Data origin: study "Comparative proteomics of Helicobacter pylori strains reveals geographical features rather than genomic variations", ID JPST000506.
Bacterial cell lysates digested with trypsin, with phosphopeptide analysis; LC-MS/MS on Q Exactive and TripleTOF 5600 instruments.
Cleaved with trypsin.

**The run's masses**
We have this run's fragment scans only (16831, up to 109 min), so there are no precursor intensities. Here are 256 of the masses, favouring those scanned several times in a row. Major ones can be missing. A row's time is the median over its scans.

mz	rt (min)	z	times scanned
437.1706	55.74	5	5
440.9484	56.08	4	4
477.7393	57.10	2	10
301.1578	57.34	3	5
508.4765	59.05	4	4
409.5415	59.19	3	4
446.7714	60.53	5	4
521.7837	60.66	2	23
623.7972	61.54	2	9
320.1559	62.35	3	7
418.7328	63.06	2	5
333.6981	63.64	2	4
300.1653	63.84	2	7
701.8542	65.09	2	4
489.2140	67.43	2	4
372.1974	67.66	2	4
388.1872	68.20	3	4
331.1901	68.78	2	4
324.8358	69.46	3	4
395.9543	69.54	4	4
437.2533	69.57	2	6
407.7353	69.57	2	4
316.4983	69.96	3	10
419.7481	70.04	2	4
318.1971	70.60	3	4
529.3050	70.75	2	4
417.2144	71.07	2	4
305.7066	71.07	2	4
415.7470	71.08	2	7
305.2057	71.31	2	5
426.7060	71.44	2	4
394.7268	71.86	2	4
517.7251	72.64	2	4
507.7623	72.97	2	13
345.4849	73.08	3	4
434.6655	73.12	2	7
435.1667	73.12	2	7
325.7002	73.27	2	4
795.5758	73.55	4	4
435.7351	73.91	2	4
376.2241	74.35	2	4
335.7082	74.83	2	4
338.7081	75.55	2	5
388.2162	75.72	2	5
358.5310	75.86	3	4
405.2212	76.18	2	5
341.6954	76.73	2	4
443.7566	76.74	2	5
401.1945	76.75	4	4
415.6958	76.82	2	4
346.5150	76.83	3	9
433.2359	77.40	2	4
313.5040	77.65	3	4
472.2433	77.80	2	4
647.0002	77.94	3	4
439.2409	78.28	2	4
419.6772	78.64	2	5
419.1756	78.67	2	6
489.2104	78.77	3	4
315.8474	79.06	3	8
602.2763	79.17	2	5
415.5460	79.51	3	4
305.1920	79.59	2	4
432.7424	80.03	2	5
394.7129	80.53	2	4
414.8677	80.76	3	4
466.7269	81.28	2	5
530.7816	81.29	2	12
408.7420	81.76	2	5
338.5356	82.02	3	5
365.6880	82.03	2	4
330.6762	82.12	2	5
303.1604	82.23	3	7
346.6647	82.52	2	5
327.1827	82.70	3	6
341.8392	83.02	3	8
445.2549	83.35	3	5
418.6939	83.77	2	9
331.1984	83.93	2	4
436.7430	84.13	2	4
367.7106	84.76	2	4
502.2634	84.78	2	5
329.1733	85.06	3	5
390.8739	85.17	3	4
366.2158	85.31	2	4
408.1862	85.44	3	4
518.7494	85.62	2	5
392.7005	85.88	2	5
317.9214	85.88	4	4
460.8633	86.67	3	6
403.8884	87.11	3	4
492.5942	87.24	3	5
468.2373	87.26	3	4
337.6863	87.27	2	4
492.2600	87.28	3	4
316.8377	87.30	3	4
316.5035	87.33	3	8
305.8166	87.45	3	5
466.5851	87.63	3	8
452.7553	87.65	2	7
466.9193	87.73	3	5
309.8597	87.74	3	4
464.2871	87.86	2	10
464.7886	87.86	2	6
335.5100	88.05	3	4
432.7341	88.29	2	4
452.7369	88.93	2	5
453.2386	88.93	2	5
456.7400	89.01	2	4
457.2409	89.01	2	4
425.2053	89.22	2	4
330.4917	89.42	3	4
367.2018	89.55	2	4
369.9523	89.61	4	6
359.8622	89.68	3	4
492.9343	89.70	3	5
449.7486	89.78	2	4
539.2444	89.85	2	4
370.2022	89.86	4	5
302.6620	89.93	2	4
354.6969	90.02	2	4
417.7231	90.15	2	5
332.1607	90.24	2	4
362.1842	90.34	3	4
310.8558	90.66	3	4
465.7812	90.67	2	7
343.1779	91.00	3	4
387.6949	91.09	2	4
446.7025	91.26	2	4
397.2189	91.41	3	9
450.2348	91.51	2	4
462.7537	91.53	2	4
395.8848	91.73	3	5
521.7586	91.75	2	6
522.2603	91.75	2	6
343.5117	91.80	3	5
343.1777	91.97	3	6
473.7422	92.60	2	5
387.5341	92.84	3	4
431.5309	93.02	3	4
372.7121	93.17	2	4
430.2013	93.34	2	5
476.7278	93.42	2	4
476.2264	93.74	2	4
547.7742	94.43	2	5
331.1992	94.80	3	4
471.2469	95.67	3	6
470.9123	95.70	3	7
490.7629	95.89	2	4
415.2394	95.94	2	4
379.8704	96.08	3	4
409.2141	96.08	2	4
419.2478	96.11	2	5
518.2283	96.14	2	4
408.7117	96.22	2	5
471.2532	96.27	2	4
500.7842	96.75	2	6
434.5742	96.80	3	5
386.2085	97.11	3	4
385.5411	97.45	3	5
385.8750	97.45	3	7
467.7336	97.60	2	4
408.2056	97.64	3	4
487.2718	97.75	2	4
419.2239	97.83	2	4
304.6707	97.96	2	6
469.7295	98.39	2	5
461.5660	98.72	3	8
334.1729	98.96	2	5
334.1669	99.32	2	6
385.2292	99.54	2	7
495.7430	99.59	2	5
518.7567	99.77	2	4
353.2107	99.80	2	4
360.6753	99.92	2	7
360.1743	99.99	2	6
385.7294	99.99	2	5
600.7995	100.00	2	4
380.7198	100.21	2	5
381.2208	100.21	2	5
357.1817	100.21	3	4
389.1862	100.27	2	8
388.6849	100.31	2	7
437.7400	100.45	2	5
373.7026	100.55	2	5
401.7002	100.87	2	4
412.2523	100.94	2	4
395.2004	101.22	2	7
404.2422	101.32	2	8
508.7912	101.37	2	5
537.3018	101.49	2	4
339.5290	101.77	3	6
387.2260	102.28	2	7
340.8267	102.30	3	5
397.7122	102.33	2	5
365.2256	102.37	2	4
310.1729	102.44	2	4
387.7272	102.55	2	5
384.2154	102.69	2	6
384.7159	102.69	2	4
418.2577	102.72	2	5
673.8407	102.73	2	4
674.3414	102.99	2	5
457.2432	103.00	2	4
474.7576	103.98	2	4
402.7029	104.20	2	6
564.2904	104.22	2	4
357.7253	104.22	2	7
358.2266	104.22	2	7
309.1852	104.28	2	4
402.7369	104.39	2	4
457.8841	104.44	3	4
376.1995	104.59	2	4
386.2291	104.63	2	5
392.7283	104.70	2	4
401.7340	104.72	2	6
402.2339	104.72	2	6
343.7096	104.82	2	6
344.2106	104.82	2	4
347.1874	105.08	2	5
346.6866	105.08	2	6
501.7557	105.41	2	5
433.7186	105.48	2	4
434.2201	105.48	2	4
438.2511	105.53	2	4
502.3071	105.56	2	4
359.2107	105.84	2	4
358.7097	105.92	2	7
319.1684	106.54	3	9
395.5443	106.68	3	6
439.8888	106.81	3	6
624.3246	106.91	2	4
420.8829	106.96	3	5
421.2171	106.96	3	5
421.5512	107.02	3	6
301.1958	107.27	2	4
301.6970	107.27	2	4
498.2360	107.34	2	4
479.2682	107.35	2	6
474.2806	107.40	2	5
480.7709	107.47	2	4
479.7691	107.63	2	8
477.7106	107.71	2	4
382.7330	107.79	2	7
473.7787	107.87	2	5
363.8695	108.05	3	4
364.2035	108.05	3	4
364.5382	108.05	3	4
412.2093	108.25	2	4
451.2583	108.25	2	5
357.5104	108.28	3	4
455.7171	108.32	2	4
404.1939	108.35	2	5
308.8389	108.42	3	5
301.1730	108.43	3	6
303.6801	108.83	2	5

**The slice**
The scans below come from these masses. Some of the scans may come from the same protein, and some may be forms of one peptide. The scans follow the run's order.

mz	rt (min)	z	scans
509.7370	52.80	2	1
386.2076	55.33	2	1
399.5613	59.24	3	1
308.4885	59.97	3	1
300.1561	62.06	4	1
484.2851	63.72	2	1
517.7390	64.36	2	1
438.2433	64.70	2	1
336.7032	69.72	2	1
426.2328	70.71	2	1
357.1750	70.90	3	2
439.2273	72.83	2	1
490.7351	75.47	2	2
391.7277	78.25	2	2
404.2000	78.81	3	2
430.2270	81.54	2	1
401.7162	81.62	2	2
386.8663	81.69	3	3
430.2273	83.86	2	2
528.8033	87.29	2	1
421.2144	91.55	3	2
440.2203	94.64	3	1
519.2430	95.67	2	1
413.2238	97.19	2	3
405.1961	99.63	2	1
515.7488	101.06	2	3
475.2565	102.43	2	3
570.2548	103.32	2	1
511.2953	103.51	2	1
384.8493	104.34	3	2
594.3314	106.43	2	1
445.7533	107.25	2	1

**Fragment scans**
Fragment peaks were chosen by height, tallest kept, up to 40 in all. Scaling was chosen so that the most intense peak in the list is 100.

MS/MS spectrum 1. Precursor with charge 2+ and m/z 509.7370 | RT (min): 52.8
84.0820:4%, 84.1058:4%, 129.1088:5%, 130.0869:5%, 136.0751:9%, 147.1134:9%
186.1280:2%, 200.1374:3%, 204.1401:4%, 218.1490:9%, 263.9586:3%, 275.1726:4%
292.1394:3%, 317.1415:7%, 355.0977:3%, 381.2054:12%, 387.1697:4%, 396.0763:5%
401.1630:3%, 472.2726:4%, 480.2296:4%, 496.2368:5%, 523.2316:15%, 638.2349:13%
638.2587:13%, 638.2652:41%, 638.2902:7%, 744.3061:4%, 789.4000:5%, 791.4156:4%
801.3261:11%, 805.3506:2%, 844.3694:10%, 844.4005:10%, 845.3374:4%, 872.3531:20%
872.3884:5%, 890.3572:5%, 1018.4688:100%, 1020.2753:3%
Ions assigned: 130.0869 -> y1-NH3 | 136.0751 -> immonium Y | 147.1134 -> y1 | 200.1374 -> y2-H2O | 218.1490 -> y2 | 401.1630 -> b6^2+ | 496.2368 -> y4 | 523.2316 -> b4 | 638.2652 -> b5 | 801.3261 -> b6 | 805.3506 -> y7 | 844.3694 -> a7 | 872.3531 -> b7 | 1018.4688 -> p
Peptide candidates: {"[Carbamidomethyl]-RHGDDYAK": 0.70, "RH[Carbamidomethyl]GDDYAK": 0.15}

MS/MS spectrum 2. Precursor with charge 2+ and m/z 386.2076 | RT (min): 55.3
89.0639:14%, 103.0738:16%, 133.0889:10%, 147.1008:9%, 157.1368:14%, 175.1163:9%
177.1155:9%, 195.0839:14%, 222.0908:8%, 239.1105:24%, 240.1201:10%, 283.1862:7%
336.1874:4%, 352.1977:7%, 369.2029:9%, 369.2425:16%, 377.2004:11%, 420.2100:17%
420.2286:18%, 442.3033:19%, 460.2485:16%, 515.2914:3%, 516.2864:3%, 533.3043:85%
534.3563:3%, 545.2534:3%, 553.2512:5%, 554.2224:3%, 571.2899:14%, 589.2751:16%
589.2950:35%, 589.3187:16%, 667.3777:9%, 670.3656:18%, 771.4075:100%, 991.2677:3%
Ions assigned: 175.1163 -> y1 | 239.1105 -> b2 | 352.1977 -> b3 | 377.2004 -> p-H2O^2+ | 515.2914 -> y5-H2O | 516.2864 -> y5-NH3 | 533.3043 -> y5 | 670.3656 -> y6 | 771.4075 -> p
Peptide candidates: {"THLSSAR": 0.70}

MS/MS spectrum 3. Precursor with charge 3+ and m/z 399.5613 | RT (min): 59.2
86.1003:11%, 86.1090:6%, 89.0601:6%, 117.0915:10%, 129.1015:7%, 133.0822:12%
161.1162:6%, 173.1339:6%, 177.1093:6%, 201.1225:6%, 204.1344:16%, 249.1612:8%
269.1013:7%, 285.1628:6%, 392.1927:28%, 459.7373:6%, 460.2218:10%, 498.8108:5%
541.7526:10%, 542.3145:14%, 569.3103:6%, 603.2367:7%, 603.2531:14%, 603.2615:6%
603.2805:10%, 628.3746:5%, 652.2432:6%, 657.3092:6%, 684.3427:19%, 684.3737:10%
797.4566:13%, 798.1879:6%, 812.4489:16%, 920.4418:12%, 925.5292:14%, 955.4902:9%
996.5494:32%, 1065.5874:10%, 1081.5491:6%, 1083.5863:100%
Ions assigned: 129.1015 -> y1-H2O | 201.1225 -> b2 | 285.1628 -> y4^2+ | 569.3103 -> y4 | 628.3746 -> b6 | 684.3427 -> y5 | 812.4489 -> y6 | 925.5292 -> y7 | 996.5494 -> y8 | 1065.5874 -> y9-H2O | 1083.5863 -> y9
Peptide candidates: {"ISAIKDEHRK": 0.99}

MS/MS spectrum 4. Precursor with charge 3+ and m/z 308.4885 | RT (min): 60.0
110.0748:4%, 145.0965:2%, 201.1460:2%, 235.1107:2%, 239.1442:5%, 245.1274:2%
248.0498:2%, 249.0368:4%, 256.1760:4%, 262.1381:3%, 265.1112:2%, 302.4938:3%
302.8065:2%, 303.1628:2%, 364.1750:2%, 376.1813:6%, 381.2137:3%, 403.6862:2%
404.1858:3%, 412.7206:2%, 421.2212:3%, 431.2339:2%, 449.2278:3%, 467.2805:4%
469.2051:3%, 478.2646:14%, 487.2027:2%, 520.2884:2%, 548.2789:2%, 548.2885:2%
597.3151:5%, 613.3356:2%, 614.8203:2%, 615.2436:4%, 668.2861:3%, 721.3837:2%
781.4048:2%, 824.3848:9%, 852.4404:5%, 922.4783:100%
Ions assigned: 256.1760 -> b2 | 262.1381 -> y2 | 376.1813 -> y3 | 404.1858 -> y6-NH3^2+ | 520.2884 -> a4 | 548.2789 -> b4 | 668.2861 -> y5 | 824.3848 -> y6
Peptide candidates: {"VRYENDK": 0.90}

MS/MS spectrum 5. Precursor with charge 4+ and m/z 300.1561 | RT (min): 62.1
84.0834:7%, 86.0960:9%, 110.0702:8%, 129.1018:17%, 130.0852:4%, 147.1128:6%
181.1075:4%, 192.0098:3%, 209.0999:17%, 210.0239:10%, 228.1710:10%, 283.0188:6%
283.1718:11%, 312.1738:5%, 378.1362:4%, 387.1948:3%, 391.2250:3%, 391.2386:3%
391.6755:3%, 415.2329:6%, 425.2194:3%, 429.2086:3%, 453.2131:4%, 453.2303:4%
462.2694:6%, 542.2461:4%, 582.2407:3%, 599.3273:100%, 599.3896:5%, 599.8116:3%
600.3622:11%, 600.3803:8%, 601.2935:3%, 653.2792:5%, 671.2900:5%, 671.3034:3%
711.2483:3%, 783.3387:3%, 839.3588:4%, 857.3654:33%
Ions assigned: 86.0960 -> immonium L/I | 110.0702 -> immonium H | 129.1018 -> y1-H2O | 130.0852 -> y1-NH3 | 147.1128 -> y1 | 228.1710 -> b2 | 671.3034 -> y5 | 839.3588 -> y7-H2O | 857.3654 -> y7
Peptide candidates: {"KVLGEEHEEK": 0.99}

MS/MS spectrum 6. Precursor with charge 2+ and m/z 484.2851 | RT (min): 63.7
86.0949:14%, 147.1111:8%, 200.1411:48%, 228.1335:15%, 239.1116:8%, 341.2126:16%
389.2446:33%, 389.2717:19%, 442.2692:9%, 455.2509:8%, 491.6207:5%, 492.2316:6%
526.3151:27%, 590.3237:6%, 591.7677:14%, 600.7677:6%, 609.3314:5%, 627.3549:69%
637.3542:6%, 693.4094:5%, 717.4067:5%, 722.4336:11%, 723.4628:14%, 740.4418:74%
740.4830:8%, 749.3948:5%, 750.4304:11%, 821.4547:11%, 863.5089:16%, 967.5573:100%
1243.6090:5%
Ions assigned: 86.0949 -> immonium L/I | 147.1111 -> y1 | 200.1411 -> a2 | 228.1335 -> b2 | 239.1116 -> internal-TH | 341.2126 -> b3 | 389.2446 -> y3 | 442.2692 -> b4 | 526.3151 -> y4 | 627.3549 -> y5 | 722.4336 -> y6-H2O | 740.4418 -> y6 | 821.4547 -> b7
Peptide candidates: {"NILTHGK[Carbamidomethyl]K": 0.50, "NILTH[Carbamidomethyl]GKK": 0.20}

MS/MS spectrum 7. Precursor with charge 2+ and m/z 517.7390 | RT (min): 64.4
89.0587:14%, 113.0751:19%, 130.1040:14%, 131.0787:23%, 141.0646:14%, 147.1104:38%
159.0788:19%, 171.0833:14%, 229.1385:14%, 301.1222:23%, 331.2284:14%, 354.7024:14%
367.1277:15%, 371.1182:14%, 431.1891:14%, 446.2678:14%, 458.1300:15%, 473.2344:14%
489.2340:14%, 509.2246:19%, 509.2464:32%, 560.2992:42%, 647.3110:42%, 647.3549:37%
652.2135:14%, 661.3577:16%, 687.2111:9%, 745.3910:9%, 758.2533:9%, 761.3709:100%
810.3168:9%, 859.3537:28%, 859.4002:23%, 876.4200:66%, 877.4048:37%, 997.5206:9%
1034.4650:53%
Ions assigned: 141.0646 -> b2-H2O | 147.1104 -> y1 | 159.0788 -> b2 | 331.2284 -> y3 | 371.1182 -> b4-NH3 | 446.2678 -> y4 | 489.2340 -> y9^2+ | 509.2246 -> p-NH3^2+ | 560.2992 -> y5 | 687.2111 -> b7-NH3 | 758.2533 -> b8-NH3 | 761.3709 -> y7 | 876.4200 -> y8
Peptide candidates: {"GTDNSNDAIK": 0.99}

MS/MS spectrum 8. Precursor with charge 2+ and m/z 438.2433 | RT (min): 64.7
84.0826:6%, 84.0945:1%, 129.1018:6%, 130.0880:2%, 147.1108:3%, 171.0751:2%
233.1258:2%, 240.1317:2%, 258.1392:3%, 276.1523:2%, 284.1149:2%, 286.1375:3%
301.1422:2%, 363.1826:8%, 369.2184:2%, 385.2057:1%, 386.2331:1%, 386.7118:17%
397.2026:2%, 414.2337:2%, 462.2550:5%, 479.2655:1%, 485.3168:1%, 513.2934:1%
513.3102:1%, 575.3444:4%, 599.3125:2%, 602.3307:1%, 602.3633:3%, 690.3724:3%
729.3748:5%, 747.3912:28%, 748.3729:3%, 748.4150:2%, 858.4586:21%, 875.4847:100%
Ions assigned: 129.1018 -> y1-H2O | 130.0880 -> y1-NH3 | 147.1108 -> y1 | 276.1523 -> y2 | 286.1375 -> internal-GDI | 363.1826 -> y3 | 385.2057 -> internal-GDIV | 397.2026 -> b4-NH3 | 414.2337 -> b4 | 462.2550 -> y4 | 513.3102 -> b5 | 575.3444 -> y5 | 690.3724 -> y6 | 729.3748 -> b7 | 747.3912 -> y7 | 875.4847 -> p
Peptide candidates: {"KGDIVSEK": 0.99}

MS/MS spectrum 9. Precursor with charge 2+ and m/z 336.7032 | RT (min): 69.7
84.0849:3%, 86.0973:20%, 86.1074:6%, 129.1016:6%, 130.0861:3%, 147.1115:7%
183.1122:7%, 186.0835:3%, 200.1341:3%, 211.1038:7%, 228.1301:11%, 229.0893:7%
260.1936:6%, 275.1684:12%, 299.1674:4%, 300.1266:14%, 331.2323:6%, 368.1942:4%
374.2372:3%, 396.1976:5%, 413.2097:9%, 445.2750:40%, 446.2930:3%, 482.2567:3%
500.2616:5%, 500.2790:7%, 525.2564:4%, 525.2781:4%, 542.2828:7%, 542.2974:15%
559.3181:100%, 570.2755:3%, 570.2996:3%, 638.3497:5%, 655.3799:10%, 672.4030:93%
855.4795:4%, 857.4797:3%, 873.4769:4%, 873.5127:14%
Ions assigned: nothing assigned
Peptide candidates: no confident match

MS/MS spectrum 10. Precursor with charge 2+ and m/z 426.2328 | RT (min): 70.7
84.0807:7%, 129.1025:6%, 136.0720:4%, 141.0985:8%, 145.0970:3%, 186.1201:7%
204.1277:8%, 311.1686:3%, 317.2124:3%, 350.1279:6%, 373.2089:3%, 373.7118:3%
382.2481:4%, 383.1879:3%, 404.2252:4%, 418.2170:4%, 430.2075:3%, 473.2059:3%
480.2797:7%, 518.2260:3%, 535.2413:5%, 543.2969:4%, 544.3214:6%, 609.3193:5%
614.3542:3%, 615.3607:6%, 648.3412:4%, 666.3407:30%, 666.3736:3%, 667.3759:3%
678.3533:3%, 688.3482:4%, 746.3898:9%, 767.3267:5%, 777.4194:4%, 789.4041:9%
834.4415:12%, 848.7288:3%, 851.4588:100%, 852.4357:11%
Ions assigned: 84.0807 -> immonium K-NH3 | 129.1025 -> y1-H2O | 136.0720 -> immonium Y | 186.1201 -> b1 | 317.2124 -> y3 | 480.2797 -> y4 | 518.2260 -> b4-NH3 | 535.2413 -> b4 | 609.3193 -> y5 | 648.3412 -> b5 | 666.3407 -> y6 | 851.4588 -> p
Peptide candidates: {"[Carbamidomethyl]-KGEYLGK": 0.40, "K[Carbamidomethyl]GEYLGK": 0.10}

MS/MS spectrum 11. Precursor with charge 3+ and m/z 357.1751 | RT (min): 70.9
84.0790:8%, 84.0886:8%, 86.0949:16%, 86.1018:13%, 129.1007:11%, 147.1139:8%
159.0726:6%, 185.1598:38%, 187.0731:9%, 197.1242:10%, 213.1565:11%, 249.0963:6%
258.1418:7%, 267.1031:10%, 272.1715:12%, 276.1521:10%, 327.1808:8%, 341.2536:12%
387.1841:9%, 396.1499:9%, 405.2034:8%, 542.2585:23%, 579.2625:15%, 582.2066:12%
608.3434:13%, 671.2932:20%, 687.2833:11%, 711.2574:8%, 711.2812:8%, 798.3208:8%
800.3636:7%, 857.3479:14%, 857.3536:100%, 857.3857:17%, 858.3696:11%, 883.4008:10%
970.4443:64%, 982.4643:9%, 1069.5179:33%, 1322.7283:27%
Compared with scan 5, the neutral mass is about 128.09 Da lighter. Recurring here: scan 5's y1, y5 and y7.
Ions assigned: 84.0790 -> immonium K-NH3 | 86.0949 -> immonium L/I | 129.1007 -> y1-H2O | 147.1139 -> y1 | 213.1565 -> b2 | 258.1418 -> y2-H2O | 276.1521 -> y2 | 387.1841 -> y3-H2O | 396.1499 -> internal-EEH | 405.2034 -> y3 | 542.2585 -> y4 | 671.2932 -> y5 | 857.3536 -> y7 | 970.4443 -> y8
Peptide candidates: {"VLGEEHEEK": 0.99}

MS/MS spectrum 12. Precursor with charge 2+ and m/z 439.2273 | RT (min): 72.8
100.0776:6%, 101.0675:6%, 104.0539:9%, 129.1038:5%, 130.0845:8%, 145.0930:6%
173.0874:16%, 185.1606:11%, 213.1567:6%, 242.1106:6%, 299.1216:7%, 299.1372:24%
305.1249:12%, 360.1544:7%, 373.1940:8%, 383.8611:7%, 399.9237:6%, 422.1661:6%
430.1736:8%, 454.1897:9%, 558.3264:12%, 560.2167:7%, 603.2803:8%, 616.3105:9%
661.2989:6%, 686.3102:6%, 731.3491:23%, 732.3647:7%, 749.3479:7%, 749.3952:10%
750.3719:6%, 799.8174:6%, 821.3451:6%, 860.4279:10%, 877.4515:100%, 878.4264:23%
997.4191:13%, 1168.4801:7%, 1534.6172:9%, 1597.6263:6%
Ions assigned: 129.1038 -> y1-H2O | 130.0845 -> y1-NH3 | 616.3105 -> b5 | 731.3491 -> b6 | 732.3647 -> y6-NH3 | 749.3952 -> y6 | 877.4515 -> p
Peptide candidates: {"[Carbamidomethyl]-ASRPFDK": 0.30}

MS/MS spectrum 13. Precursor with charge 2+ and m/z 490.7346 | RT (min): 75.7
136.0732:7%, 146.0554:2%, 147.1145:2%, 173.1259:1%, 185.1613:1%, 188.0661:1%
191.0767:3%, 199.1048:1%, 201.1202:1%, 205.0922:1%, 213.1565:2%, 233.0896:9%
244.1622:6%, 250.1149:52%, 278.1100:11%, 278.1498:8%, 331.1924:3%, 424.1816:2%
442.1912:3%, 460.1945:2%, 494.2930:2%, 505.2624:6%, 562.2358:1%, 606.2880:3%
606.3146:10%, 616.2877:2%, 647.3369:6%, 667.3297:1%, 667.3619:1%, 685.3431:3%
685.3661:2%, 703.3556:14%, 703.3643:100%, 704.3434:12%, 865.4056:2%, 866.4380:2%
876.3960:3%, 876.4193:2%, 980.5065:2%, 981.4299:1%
Ions assigned: 136.0732 -> immonium Y | 147.1145 -> y1 | 244.1622 -> y2 | 250.1149 -> a2 | 278.1100 -> b2 | 331.1924 -> y3 | 505.2624 -> y5 | 606.3146 -> y6 | 685.3431 -> y7-H2O | 703.3643 -> y7 | 866.4380 -> y8
Peptide candidates: {"NYPTSSSPK": 0.99}

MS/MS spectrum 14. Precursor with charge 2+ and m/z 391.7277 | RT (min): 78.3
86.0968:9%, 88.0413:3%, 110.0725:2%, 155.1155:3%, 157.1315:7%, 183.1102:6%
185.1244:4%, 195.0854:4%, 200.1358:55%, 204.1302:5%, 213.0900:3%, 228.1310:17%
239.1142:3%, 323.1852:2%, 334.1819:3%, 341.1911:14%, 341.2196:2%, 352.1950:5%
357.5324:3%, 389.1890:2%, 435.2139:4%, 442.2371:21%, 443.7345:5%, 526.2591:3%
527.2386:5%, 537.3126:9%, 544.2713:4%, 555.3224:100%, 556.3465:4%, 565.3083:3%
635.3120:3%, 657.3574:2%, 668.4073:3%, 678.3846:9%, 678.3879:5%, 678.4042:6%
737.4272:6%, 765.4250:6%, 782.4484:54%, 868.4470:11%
Ions assigned: 86.0968 -> immonium L/I | 110.0725 -> immonium H | 195.0854 -> internal-HG | 200.1358 -> a2 | 204.1302 -> y2 | 228.1310 -> b2 | 239.1142 -> internal-TH | 341.1911 -> y3 | 341.2196 -> b3 | 352.1950 -> internal-LTH | 442.2371 -> y4 | 537.3126 -> y5-H2O | 555.3224 -> y5 | 668.4073 -> y6 | 782.4484 -> p
Peptide candidates: {"NILTHGK": 0.99}

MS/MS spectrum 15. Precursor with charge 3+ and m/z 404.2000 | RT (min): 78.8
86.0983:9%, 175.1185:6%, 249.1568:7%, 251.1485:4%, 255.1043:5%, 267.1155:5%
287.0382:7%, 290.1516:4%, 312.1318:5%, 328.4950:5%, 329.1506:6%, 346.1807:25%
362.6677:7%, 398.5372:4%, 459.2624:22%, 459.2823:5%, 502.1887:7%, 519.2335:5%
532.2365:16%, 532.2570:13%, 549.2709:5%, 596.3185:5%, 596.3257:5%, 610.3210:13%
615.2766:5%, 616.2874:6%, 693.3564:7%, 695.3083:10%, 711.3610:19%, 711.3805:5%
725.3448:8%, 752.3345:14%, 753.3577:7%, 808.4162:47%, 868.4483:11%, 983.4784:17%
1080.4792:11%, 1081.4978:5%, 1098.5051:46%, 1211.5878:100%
Ions assigned: 86.0983 -> immonium L/I | 175.1185 -> y1 | 290.1516 -> y5-NH3^2+ | 329.1506 -> y3-NH3 | 346.1807 -> y3 | 459.2624 -> y4 | 502.1887 -> internal-DDRD | 596.3257 -> y5 | 615.2766 -> b5 | 693.3564 -> y6-H2O | 711.3610 -> y6 | 752.3345 -> b6 | 1080.4792 -> y9-NH3
Peptide candidates: {"IDDRDHLGNR": 0.99}

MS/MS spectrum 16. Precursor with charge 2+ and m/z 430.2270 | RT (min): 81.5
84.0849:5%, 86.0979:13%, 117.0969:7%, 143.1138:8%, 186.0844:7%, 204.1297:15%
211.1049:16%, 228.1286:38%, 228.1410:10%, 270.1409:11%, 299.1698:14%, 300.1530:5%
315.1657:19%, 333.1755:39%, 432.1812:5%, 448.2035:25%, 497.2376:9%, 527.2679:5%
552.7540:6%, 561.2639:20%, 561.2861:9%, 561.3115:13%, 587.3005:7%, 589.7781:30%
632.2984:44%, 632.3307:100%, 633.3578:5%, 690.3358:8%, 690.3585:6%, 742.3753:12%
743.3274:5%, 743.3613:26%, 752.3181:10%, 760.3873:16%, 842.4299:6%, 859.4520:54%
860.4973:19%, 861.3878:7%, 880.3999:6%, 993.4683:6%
Ions assigned: 86.0979 -> immonium L/I | 211.1049 -> b2-NH3 | 299.1698 -> b3 | 300.1530 -> internal-ALD | 315.1657 -> y2-H2O | 333.1755 -> y2 | 448.2035 -> y3 | 561.2861 -> y4 | 632.3307 -> y5 | 742.3753 -> y6-H2O | 743.3613 -> y6-NH3 | 760.3873 -> y6 | 859.4520 -> p
Peptide candidates: {"VQALDEK[Carbamidomethyl]": 0.70, "VQALDE[Carbamidomethyl]K": 0.05}

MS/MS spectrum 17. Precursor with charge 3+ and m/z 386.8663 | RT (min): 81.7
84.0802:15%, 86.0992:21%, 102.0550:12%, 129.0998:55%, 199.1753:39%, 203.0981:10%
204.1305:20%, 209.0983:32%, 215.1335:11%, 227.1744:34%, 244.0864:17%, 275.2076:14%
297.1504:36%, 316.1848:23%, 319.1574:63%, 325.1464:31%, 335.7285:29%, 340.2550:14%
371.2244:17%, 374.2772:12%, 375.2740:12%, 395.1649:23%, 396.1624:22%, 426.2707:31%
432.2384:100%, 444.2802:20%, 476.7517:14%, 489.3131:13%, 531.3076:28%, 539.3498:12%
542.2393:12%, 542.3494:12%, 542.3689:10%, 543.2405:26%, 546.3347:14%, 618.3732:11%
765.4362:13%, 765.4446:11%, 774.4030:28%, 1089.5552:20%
Ions assigned: 84.0802 -> immonium K-NH3 | 102.0550 -> immonium E | 275.2076 -> y2 | 374.2772 -> y3 | 395.1649 -> b4 | 542.2393 -> b5
Peptide candidates: {"AHADFENVKK": 0.90}

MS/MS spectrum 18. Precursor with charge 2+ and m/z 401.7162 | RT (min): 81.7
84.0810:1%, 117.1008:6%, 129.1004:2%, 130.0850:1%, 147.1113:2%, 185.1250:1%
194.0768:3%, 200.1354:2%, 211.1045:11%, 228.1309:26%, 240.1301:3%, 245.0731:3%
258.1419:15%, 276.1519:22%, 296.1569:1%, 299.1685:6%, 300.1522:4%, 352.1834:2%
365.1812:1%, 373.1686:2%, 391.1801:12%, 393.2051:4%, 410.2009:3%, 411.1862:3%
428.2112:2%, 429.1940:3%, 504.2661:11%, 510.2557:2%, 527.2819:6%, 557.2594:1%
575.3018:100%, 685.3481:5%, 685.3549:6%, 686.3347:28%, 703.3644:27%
Ions assigned: 84.0810 -> immonium K-NH3 | 129.1004 -> y1-H2O | 130.0850 -> y1-NH3 | 147.1113 -> y1 | 200.1354 -> a2 | 211.1045 -> b2-NH3 | 228.1309 -> b2 | 258.1419 -> y2-H2O | 276.1519 -> y2 | 299.1685 -> b3 | 300.1522 -> internal-ALD | 352.1834 -> y6^2+ | 373.1686 -> y3-H2O | 391.1801 -> y3 | 393.2051 -> p-NH3^2+ | 428.2112 -> internal-QALD | 429.1940 -> internal-ALDE | 504.2661 -> y4 | 510.2557 -> b5-NH3 | 527.2819 -> b5 | 575.3018 -> y5 | 685.3549 -> y6-H2O | 686.3347 -> y6-NH3 | 703.3644 -> y6
Peptide candidates: {"VQALDEK": 0.99}

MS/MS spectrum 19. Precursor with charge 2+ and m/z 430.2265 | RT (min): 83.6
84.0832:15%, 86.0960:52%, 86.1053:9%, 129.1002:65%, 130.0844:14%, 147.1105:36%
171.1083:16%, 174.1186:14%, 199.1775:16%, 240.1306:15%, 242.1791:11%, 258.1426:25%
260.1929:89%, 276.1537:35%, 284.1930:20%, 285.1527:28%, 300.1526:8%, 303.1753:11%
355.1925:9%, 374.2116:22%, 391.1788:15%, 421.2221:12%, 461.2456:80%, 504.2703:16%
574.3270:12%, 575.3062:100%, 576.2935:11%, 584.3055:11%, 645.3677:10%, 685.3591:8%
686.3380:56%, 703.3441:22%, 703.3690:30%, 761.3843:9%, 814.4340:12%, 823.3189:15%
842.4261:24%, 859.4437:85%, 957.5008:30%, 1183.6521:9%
Compared with scan 18, the neutral mass is about 57.02 Da heavier. Shared peaks include that scan's y1, y2, y3, y4, y5 and y6. Shifted by that mass: that scan's b2 to 285.1527, b5 to 584.3055.
Ions assigned: 86.0960 -> immonium L/I | 129.1002 -> a1 | 130.0844 -> y1-NH3 | 147.1105 -> y1 | 258.1426 -> y2-H2O | 276.1537 -> y2 | 285.1527 -> b2 | 300.1526 -> internal-ALD | 391.1788 -> y3 | 421.2221 -> p-H2O^2+ | 504.2703 -> y4 | 575.3062 -> y5 | 584.3055 -> b5 | 685.3591 -> y6-H2O | 686.3380 -> y6-NH3 | 703.3690 -> y6
Peptide candidates: {"[Carbamidomethyl]-VQALDEK": 0.90}

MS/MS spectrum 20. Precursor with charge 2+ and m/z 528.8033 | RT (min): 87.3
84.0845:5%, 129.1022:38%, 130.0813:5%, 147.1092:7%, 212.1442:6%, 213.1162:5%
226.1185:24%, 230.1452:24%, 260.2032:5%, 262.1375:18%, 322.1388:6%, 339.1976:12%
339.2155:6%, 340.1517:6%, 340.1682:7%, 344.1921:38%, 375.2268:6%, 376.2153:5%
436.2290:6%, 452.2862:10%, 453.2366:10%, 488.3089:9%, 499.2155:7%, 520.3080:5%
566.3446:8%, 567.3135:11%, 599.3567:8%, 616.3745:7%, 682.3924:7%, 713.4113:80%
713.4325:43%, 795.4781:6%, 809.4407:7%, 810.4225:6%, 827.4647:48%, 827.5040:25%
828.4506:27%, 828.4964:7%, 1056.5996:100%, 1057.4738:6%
Ions assigned: 129.1022 -> y1-H2O | 262.1375 -> y2 | 344.1921 -> b3 | 375.2268 -> y3 | 452.2862 -> internal-PQLI | 488.3089 -> y4 | 567.3135 -> internal-PQLID | 616.3745 -> y5 | 682.3924 -> b6 | 713.4113 -> y6 | 795.4781 -> b7 | 809.4407 -> y7-H2O | 810.4225 -> y7-NH3 | 827.4647 -> y7
Peptide candidates: {"TKNPQLIDK": 0.99}

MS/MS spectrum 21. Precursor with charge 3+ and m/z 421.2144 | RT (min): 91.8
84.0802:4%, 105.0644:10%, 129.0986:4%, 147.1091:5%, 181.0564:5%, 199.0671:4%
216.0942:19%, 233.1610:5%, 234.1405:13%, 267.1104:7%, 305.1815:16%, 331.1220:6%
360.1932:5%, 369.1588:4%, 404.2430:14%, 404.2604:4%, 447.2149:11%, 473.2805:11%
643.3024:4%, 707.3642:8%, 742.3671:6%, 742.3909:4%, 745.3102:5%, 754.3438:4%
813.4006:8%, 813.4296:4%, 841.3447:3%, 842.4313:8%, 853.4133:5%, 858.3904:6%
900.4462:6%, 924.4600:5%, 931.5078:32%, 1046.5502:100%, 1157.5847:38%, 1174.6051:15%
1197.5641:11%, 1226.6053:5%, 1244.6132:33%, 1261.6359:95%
Ions assigned: 84.0802 -> immonium K-NH3 | 147.1091 -> y1 | 199.0671 -> b2-NH3 | 216.0942 -> b2 | 234.1405 -> y2 | 305.1815 -> y3 | 331.1220 -> b3 | 404.2430 -> y4 | 745.3102 -> b6 | 858.3904 -> b7 | 931.5078 -> y8 | 1046.5502 -> y9 | 1157.5847 -> y10-NH3 | 1174.6051 -> y10 | 1261.6359 -> p
Peptide candidates: {"SQDEREIVASK": 0.99}

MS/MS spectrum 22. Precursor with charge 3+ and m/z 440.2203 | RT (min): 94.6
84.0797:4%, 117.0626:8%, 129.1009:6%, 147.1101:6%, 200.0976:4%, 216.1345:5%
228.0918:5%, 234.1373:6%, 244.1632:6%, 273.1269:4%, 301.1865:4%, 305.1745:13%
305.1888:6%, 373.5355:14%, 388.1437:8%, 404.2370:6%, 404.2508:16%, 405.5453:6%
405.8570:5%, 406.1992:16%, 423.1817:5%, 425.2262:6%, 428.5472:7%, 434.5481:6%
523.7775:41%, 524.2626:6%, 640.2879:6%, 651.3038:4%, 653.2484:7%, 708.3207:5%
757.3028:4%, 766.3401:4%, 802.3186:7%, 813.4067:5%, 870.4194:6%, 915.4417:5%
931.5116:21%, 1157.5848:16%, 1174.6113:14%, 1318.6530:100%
Against scan 21, the neutral mass is about 57.02 Da heavier. The peaks in common include that scan's y1, y3, y4, y8 and y10. Moved by the same mass: that scan's b3 to 388.1437, b6 to 802.3186.
Ions assigned: 84.0797 -> immonium K-NH3 | 129.1009 -> y1-H2O | 147.1101 -> y1 | 216.1345 -> y2-H2O | 305.1745 -> y3 | 388.1437 -> b3 | 404.2508 -> y4 | 434.5481 -> p-NH3^3+ | 523.7775 -> y9^2+ | 802.3186 -> b6 | 931.5116 -> y8 | 1157.5848 -> y10-NH3 | 1174.6113 -> y10 | 1318.6530 -> p
Peptide candidates: {"[Carbamidomethyl]-SQDEREIVASK": 0.90}

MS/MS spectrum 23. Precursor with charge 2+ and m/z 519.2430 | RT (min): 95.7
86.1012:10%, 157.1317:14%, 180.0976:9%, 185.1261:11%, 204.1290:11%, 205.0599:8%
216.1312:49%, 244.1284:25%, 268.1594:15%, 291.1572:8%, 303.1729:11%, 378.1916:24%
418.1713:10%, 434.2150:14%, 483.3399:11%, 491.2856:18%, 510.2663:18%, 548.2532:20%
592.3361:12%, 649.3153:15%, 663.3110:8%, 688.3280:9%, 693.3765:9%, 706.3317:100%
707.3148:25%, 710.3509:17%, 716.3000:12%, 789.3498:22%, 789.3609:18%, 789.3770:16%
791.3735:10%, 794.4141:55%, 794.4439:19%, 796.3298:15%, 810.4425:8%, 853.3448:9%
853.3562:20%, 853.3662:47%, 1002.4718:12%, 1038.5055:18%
Ions assigned: 157.1317 -> a2 | 185.1261 -> b2 | 303.1729 -> y2 | 418.1713 -> y7-H2O^2+ | 434.2150 -> y3 | 548.2532 -> y4 | 649.3153 -> y5 | 688.3280 -> y6-H2O | 706.3317 -> y6 | 789.3609 -> y7-CH4SO | 853.3662 -> y7
Peptide candidates: {"ALM[Oxidation]GTNMQR": 0.99}

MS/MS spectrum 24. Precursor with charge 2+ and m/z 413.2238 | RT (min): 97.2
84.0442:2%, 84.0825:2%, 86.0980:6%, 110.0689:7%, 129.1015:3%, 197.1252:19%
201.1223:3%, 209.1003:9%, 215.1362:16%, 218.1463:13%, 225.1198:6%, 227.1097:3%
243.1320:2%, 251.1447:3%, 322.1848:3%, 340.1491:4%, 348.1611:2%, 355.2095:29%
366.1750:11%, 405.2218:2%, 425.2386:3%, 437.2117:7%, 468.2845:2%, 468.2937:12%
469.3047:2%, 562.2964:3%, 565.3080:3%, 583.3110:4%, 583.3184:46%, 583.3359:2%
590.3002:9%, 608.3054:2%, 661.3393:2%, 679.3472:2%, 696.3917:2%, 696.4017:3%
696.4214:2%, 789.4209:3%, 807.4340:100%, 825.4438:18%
Ions assigned: 84.0442 -> immonium E-H2O | 86.0980 -> immonium L/I | 110.0689 -> immonium H | 129.1015 -> y1-H2O | 201.1223 -> y2-NH3 | 215.1362 -> a2 | 218.1463 -> y2 | 225.1198 -> b2-H2O | 243.1320 -> b2 | 322.1848 -> internal-IHA | 340.1491 -> b3-H2O | 355.2095 -> y3 | 366.1750 -> internal-DIH | 437.2117 -> internal-DIHA | 468.2937 -> y4 | 565.3080 -> y5-H2O | 583.3184 -> y5 | 590.3002 -> b5-H2O | 608.3054 -> b5 | 661.3393 -> b6-H2O | 679.3472 -> b6 | 696.4017 -> y6 | 825.4438 -> p
Peptide candidates: {"ELDIHAK": 0.99}

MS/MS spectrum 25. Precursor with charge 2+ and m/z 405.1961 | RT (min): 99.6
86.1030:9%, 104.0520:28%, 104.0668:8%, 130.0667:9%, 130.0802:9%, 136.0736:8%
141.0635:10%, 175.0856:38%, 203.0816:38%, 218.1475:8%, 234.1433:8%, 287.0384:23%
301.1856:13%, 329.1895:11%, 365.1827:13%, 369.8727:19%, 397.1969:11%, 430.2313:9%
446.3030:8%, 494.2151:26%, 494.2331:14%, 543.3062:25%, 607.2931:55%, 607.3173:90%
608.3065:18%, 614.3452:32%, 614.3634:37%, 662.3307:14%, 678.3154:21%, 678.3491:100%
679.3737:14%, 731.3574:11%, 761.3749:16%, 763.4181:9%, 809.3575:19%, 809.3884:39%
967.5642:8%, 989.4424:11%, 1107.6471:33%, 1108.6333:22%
Ions assigned: 104.0520 -> immonium M | 203.0816 -> b2 | 218.1475 -> y2 | 301.1856 -> y3-CH4SO | 365.1827 -> y3 | 430.2313 -> y4-CH4SO | 494.2331 -> y4 | 607.3173 -> y5 | 614.3452 -> y6-CH4SO | 678.3491 -> y6 | 809.3884 -> p
Peptide candidates: {"MALEM[Oxidation]AK": 0.98}

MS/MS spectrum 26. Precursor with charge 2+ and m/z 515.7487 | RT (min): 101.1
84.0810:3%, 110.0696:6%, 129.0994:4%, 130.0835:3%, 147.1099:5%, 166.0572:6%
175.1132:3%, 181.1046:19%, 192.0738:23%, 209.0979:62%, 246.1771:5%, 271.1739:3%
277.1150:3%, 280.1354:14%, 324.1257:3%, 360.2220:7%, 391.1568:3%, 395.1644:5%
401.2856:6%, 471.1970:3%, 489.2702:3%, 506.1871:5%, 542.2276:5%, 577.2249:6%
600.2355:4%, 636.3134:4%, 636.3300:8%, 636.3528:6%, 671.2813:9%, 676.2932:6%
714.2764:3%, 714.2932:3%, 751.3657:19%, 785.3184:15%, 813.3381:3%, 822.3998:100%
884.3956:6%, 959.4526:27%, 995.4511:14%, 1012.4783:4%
Against scan 17, the neutral mass is about 128.09 Da lighter. Recurring here: scan 17's b4 and b5. Moved by the same mass: that scan's y2 to 147.1099 (y1 here), y3 to 246.1771 (y2 here).
Ions assigned: 84.0810 -> immonium K-NH3 | 110.0696 -> immonium H | 130.0835 -> y1-NH3 | 147.1099 -> y1 | 181.1046 -> a2 | 209.0979 -> b2 | 246.1771 -> y2 | 277.1150 -> internal-FE | 280.1354 -> b3 | 324.1257 -> internal-HAD | 360.2220 -> y3 | 391.1568 -> internal-FEN | 395.1644 -> b4 | 471.1970 -> internal-HADF | 489.2702 -> y4 | 506.1871 -> internal-DFEN | 542.2276 -> b5 | 636.3300 -> y5 | 671.2813 -> b6 | 751.3657 -> y6 | 785.3184 -> b7 | 822.3998 -> y7 | 884.3956 -> b8 | 959.4526 -> y8
Peptide candidates: {"AHADFENVK": 0.99}

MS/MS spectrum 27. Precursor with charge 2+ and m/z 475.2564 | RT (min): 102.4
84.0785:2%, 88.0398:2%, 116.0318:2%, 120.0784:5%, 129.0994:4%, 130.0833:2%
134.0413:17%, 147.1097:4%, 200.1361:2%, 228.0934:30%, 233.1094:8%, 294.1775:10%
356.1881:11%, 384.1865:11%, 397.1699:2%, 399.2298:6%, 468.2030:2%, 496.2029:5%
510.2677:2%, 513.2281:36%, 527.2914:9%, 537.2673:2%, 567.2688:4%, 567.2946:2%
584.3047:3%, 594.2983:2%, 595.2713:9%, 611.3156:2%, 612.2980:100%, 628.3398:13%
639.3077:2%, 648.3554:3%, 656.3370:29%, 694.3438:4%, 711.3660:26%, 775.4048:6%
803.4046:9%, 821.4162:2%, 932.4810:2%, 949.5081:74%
Ions assigned: 120.0784 -> immonium F | 294.1775 -> y2 | 399.2298 -> b3 | 510.2677 -> b4-NH3 | 527.2914 -> b4 | 628.3398 -> a5 | 639.3077 -> b5-NH3 | 656.3370 -> b5 | 775.4048 -> y6-H2O | 803.4046 -> b6 | 949.5081 -> p
Peptide candidates: {"RLEQEFK": 0.95}

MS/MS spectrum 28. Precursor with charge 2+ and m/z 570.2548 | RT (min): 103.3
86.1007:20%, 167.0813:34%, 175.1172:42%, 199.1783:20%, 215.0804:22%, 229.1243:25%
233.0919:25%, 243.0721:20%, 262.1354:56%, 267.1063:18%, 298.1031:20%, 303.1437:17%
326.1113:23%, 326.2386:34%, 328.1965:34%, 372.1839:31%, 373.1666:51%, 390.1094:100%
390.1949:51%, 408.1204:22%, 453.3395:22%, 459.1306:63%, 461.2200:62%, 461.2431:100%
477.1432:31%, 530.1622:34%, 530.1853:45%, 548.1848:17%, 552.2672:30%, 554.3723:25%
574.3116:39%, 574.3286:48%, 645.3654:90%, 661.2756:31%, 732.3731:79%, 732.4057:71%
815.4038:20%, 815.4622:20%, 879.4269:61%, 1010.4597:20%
Ions assigned: 233.0919 -> a2 | 262.1354 -> y2 | 372.1839 -> y3-H2O | 373.1666 -> y3-NH3 | 390.1094 -> b3-H2O | 390.1949 -> y3 | 408.1204 -> b3 | 461.2431 -> y4 | 477.1432 -> b4-H2O | 548.1848 -> b5-H2O | 574.3116 -> y5 | 645.3654 -> y6 | 661.2756 -> b6-H2O | 732.3731 -> y7 | 879.4269 -> y8 | 1010.4597 -> y9
Peptide candidates: {"EMM[Oxidation]SAIAQDK": 0.99}

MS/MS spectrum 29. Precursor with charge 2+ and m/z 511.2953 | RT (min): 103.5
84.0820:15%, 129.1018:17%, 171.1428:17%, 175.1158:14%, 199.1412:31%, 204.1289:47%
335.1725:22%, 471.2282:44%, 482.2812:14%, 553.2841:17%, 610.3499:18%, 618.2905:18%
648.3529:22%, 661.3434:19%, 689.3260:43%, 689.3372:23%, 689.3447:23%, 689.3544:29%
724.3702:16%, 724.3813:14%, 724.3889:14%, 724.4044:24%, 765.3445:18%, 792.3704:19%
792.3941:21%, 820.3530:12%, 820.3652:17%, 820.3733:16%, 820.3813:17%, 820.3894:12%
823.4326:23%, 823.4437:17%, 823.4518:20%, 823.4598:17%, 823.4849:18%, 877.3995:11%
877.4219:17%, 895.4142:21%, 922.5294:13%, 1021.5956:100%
Ions assigned: 175.1158 -> y1 | 199.1412 -> b2 | 482.2812 -> y3 | 610.3499 -> y4 | 724.3813 -> y5 | 823.4518 -> y6 | 922.5294 -> y7
Peptide candidates: {"VVVNQLH[Carbamidomethyl]R": 0.40}

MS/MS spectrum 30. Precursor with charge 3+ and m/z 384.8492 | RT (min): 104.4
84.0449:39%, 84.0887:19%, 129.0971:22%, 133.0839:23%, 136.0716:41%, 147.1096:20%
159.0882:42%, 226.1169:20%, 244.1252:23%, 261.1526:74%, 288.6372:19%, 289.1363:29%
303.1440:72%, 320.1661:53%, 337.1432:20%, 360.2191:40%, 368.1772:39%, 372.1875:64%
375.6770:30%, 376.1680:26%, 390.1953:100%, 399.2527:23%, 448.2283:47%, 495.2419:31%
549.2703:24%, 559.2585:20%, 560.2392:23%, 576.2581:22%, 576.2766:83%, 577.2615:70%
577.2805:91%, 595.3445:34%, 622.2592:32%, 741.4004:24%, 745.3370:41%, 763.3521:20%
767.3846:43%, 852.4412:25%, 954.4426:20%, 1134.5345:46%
Ions assigned: 84.0449 -> immonium E-H2O | 147.1096 -> y1 | 159.0882 -> immonium W | 244.1252 -> y2-NH3 | 261.1526 -> y2 | 288.6372 -> y4^2+ | 289.1363 -> b4^2+ | 303.1440 -> b2-NH3 | 320.1661 -> b2 | 372.1875 -> y3-H2O | 390.1953 -> y3 | 448.2283 -> b3 | 495.2419 -> y7^2+ | 559.2585 -> b4-H2O | 560.2392 -> b4-NH3 | 576.2766 -> y4 | 577.2805 -> b4 | 745.3370 -> b5-H2O | 763.3521 -> b5
Peptide candidates: {"YRQEWENK": 0.99}

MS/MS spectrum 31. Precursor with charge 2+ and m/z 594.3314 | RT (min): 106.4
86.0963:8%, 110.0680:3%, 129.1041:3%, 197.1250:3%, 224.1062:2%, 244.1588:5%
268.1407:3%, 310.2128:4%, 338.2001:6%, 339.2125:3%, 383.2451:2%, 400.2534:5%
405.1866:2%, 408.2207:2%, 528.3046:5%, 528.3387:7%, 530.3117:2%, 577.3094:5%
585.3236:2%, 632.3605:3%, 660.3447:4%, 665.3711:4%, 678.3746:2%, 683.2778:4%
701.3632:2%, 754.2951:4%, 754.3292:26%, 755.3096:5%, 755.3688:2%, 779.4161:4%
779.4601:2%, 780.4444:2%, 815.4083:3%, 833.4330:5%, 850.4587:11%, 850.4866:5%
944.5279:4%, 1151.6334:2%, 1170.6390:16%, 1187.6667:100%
Ions assigned: 86.0963 -> immonium L/I | 197.1250 -> a2 | 310.2128 -> a3 | 383.2451 -> y3-NH3 | 530.3117 -> y9-NH3^2+ | 585.3236 -> p-H2O^2+ | 660.3447 -> b6 | 665.3711 -> y5 | 779.4161 -> y6 | 833.4330 -> y7-NH3 | 850.4587 -> y7 | 1187.6667 -> p
Peptide candidates: {"[Gln->pyro-Glu]-QLIANHQRPK": 0.90}

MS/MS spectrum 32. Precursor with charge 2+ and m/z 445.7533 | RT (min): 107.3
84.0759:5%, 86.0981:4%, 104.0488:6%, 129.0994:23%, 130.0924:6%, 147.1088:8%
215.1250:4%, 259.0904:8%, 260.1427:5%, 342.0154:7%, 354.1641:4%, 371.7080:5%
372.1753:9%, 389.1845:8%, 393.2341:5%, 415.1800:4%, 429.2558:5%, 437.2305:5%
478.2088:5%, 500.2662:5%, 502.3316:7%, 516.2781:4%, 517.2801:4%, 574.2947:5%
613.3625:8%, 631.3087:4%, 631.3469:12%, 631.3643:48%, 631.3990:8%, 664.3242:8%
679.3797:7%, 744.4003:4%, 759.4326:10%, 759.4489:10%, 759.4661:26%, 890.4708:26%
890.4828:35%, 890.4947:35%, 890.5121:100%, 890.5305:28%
Ions assigned: 86.0981 -> immonium L/I | 260.1427 -> b2 | 354.1641 -> internal-EEI-H2O | 372.1753 -> internal-EEI | 389.1845 -> b3 | 502.3316 -> y4 | 613.3625 -> y5-H2O | 631.3087 -> b5 | 631.3643 -> y5 | 744.4003 -> b6 | 759.4661 -> y6
Peptide candidates: {"MKEEILK": 0.99}

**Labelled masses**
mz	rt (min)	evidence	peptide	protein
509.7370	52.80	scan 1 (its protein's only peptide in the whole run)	[Carbamidomethyl]-RHGDDYAK (site uncertain)	HP_1588 (or a close relative) (rests on one peptide)
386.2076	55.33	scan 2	THLSSAR (uncertain)	Potassium channel protein (A0A518YEL9), if the peptide is right
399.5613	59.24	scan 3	ISAIKDEHRK	edd
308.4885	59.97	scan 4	VRYENDK	rpoBC
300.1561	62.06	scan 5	KVLGEEHEEK	rpoBC
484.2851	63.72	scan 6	NILTHGK[Carbamidomethyl]K (uncertain)	ccoP, if the peptide is right
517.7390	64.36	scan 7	GTDNSNDAIK	hpaA
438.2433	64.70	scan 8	KGDIVSEK	a variant or close relative of rpoBC
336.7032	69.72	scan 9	unassigned	-
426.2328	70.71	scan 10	[Carbamidomethyl]-KGEYLGK (only a guess)	pyrG, if the peptide is right
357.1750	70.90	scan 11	VLGEEHEEK	rpoBC
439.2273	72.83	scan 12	[Carbamidomethyl]-ASRPFDK (only a guess)	3-oxoacyl-[acyl-carrier-protein] synthase 2 (A0ABD4B6A9), if the peptide is right
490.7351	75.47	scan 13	NYPTSSSPK	purD
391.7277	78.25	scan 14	NILTHGK	ccoP
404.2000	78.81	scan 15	IDDRDHLGNR	rpoBC
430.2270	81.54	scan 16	VQALDEK[Carbamidomethyl] (uncertain)	hpaA, if the peptide is right
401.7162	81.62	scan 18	VQALDEK	hpaA
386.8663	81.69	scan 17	AHADFENVKK	a variant or close relative of grpE
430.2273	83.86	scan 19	[Carbamidomethyl]-VQALDEK	hpaA
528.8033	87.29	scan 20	TKNPQLIDK	ccoP
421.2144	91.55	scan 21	SQDEREIVASK	rpoBC
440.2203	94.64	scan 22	[Carbamidomethyl]-SQDEREIVASK	rpoBC
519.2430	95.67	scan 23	ALM[Oxidation]GTNMQR	rpoBC
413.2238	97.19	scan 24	ELDIHAK	rpoBC
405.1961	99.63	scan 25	MALEM[Oxidation]AK	3-oxoacyl-[acyl-carrier-protein] synthase 2 (A0ABD4B6A9)
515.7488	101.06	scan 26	AHADFENVK	a variant or close relative of grpE
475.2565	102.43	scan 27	RLEQEFK	polA
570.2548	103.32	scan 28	EMM[Oxidation]SAIAQDK	a variant or close relative of rpoBC
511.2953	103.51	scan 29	VVVNQLH[Carbamidomethyl]R (only a guess)	rpoBC, if the peptide is right
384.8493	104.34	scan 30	YRQEWENK	pyrG
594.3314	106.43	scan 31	[Gln->pyro-Glu]-QLIANHQRPK	Potassium channel protein (A0A518YEL9)
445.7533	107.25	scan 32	MKEEILK	polA

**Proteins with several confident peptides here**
- Scans 4, 5, 8, 11, 15, 21, 22, 23, 24 and 28: 9 peptides of Bifunctional DNA-directed RNA polymerase subunit beta-beta' (rpoBC, O25806) or of its close relatives. Scan 29 may belong here too.
- Scans 7, 18 and 19: 2 peptides of Neuraminyllactose-binding hemagglutinin (hpaA, Q48261). These scans cover residues 51-57 and 212-221 of its 260 residues. Scan 16 may belong here too.
- Scans 14 and 20: 2 peptides of Cbb3-type cytochrome c oxidase subunit CcoP (ccoP, O87196). These scans cover residues 201-209 and 251-257 of its 292 residues. Scan 6 may belong here too.
- Scans 17 and 26: 2 peptides of Protein GrpE (grpE, A0AAE7DTC8) or of its close relatives.
- Scans 27 and 32: 2 peptides of DNA polymerase I (polA, P56105). These scans cover residues 525-531 and 768-774 of its 891 residues.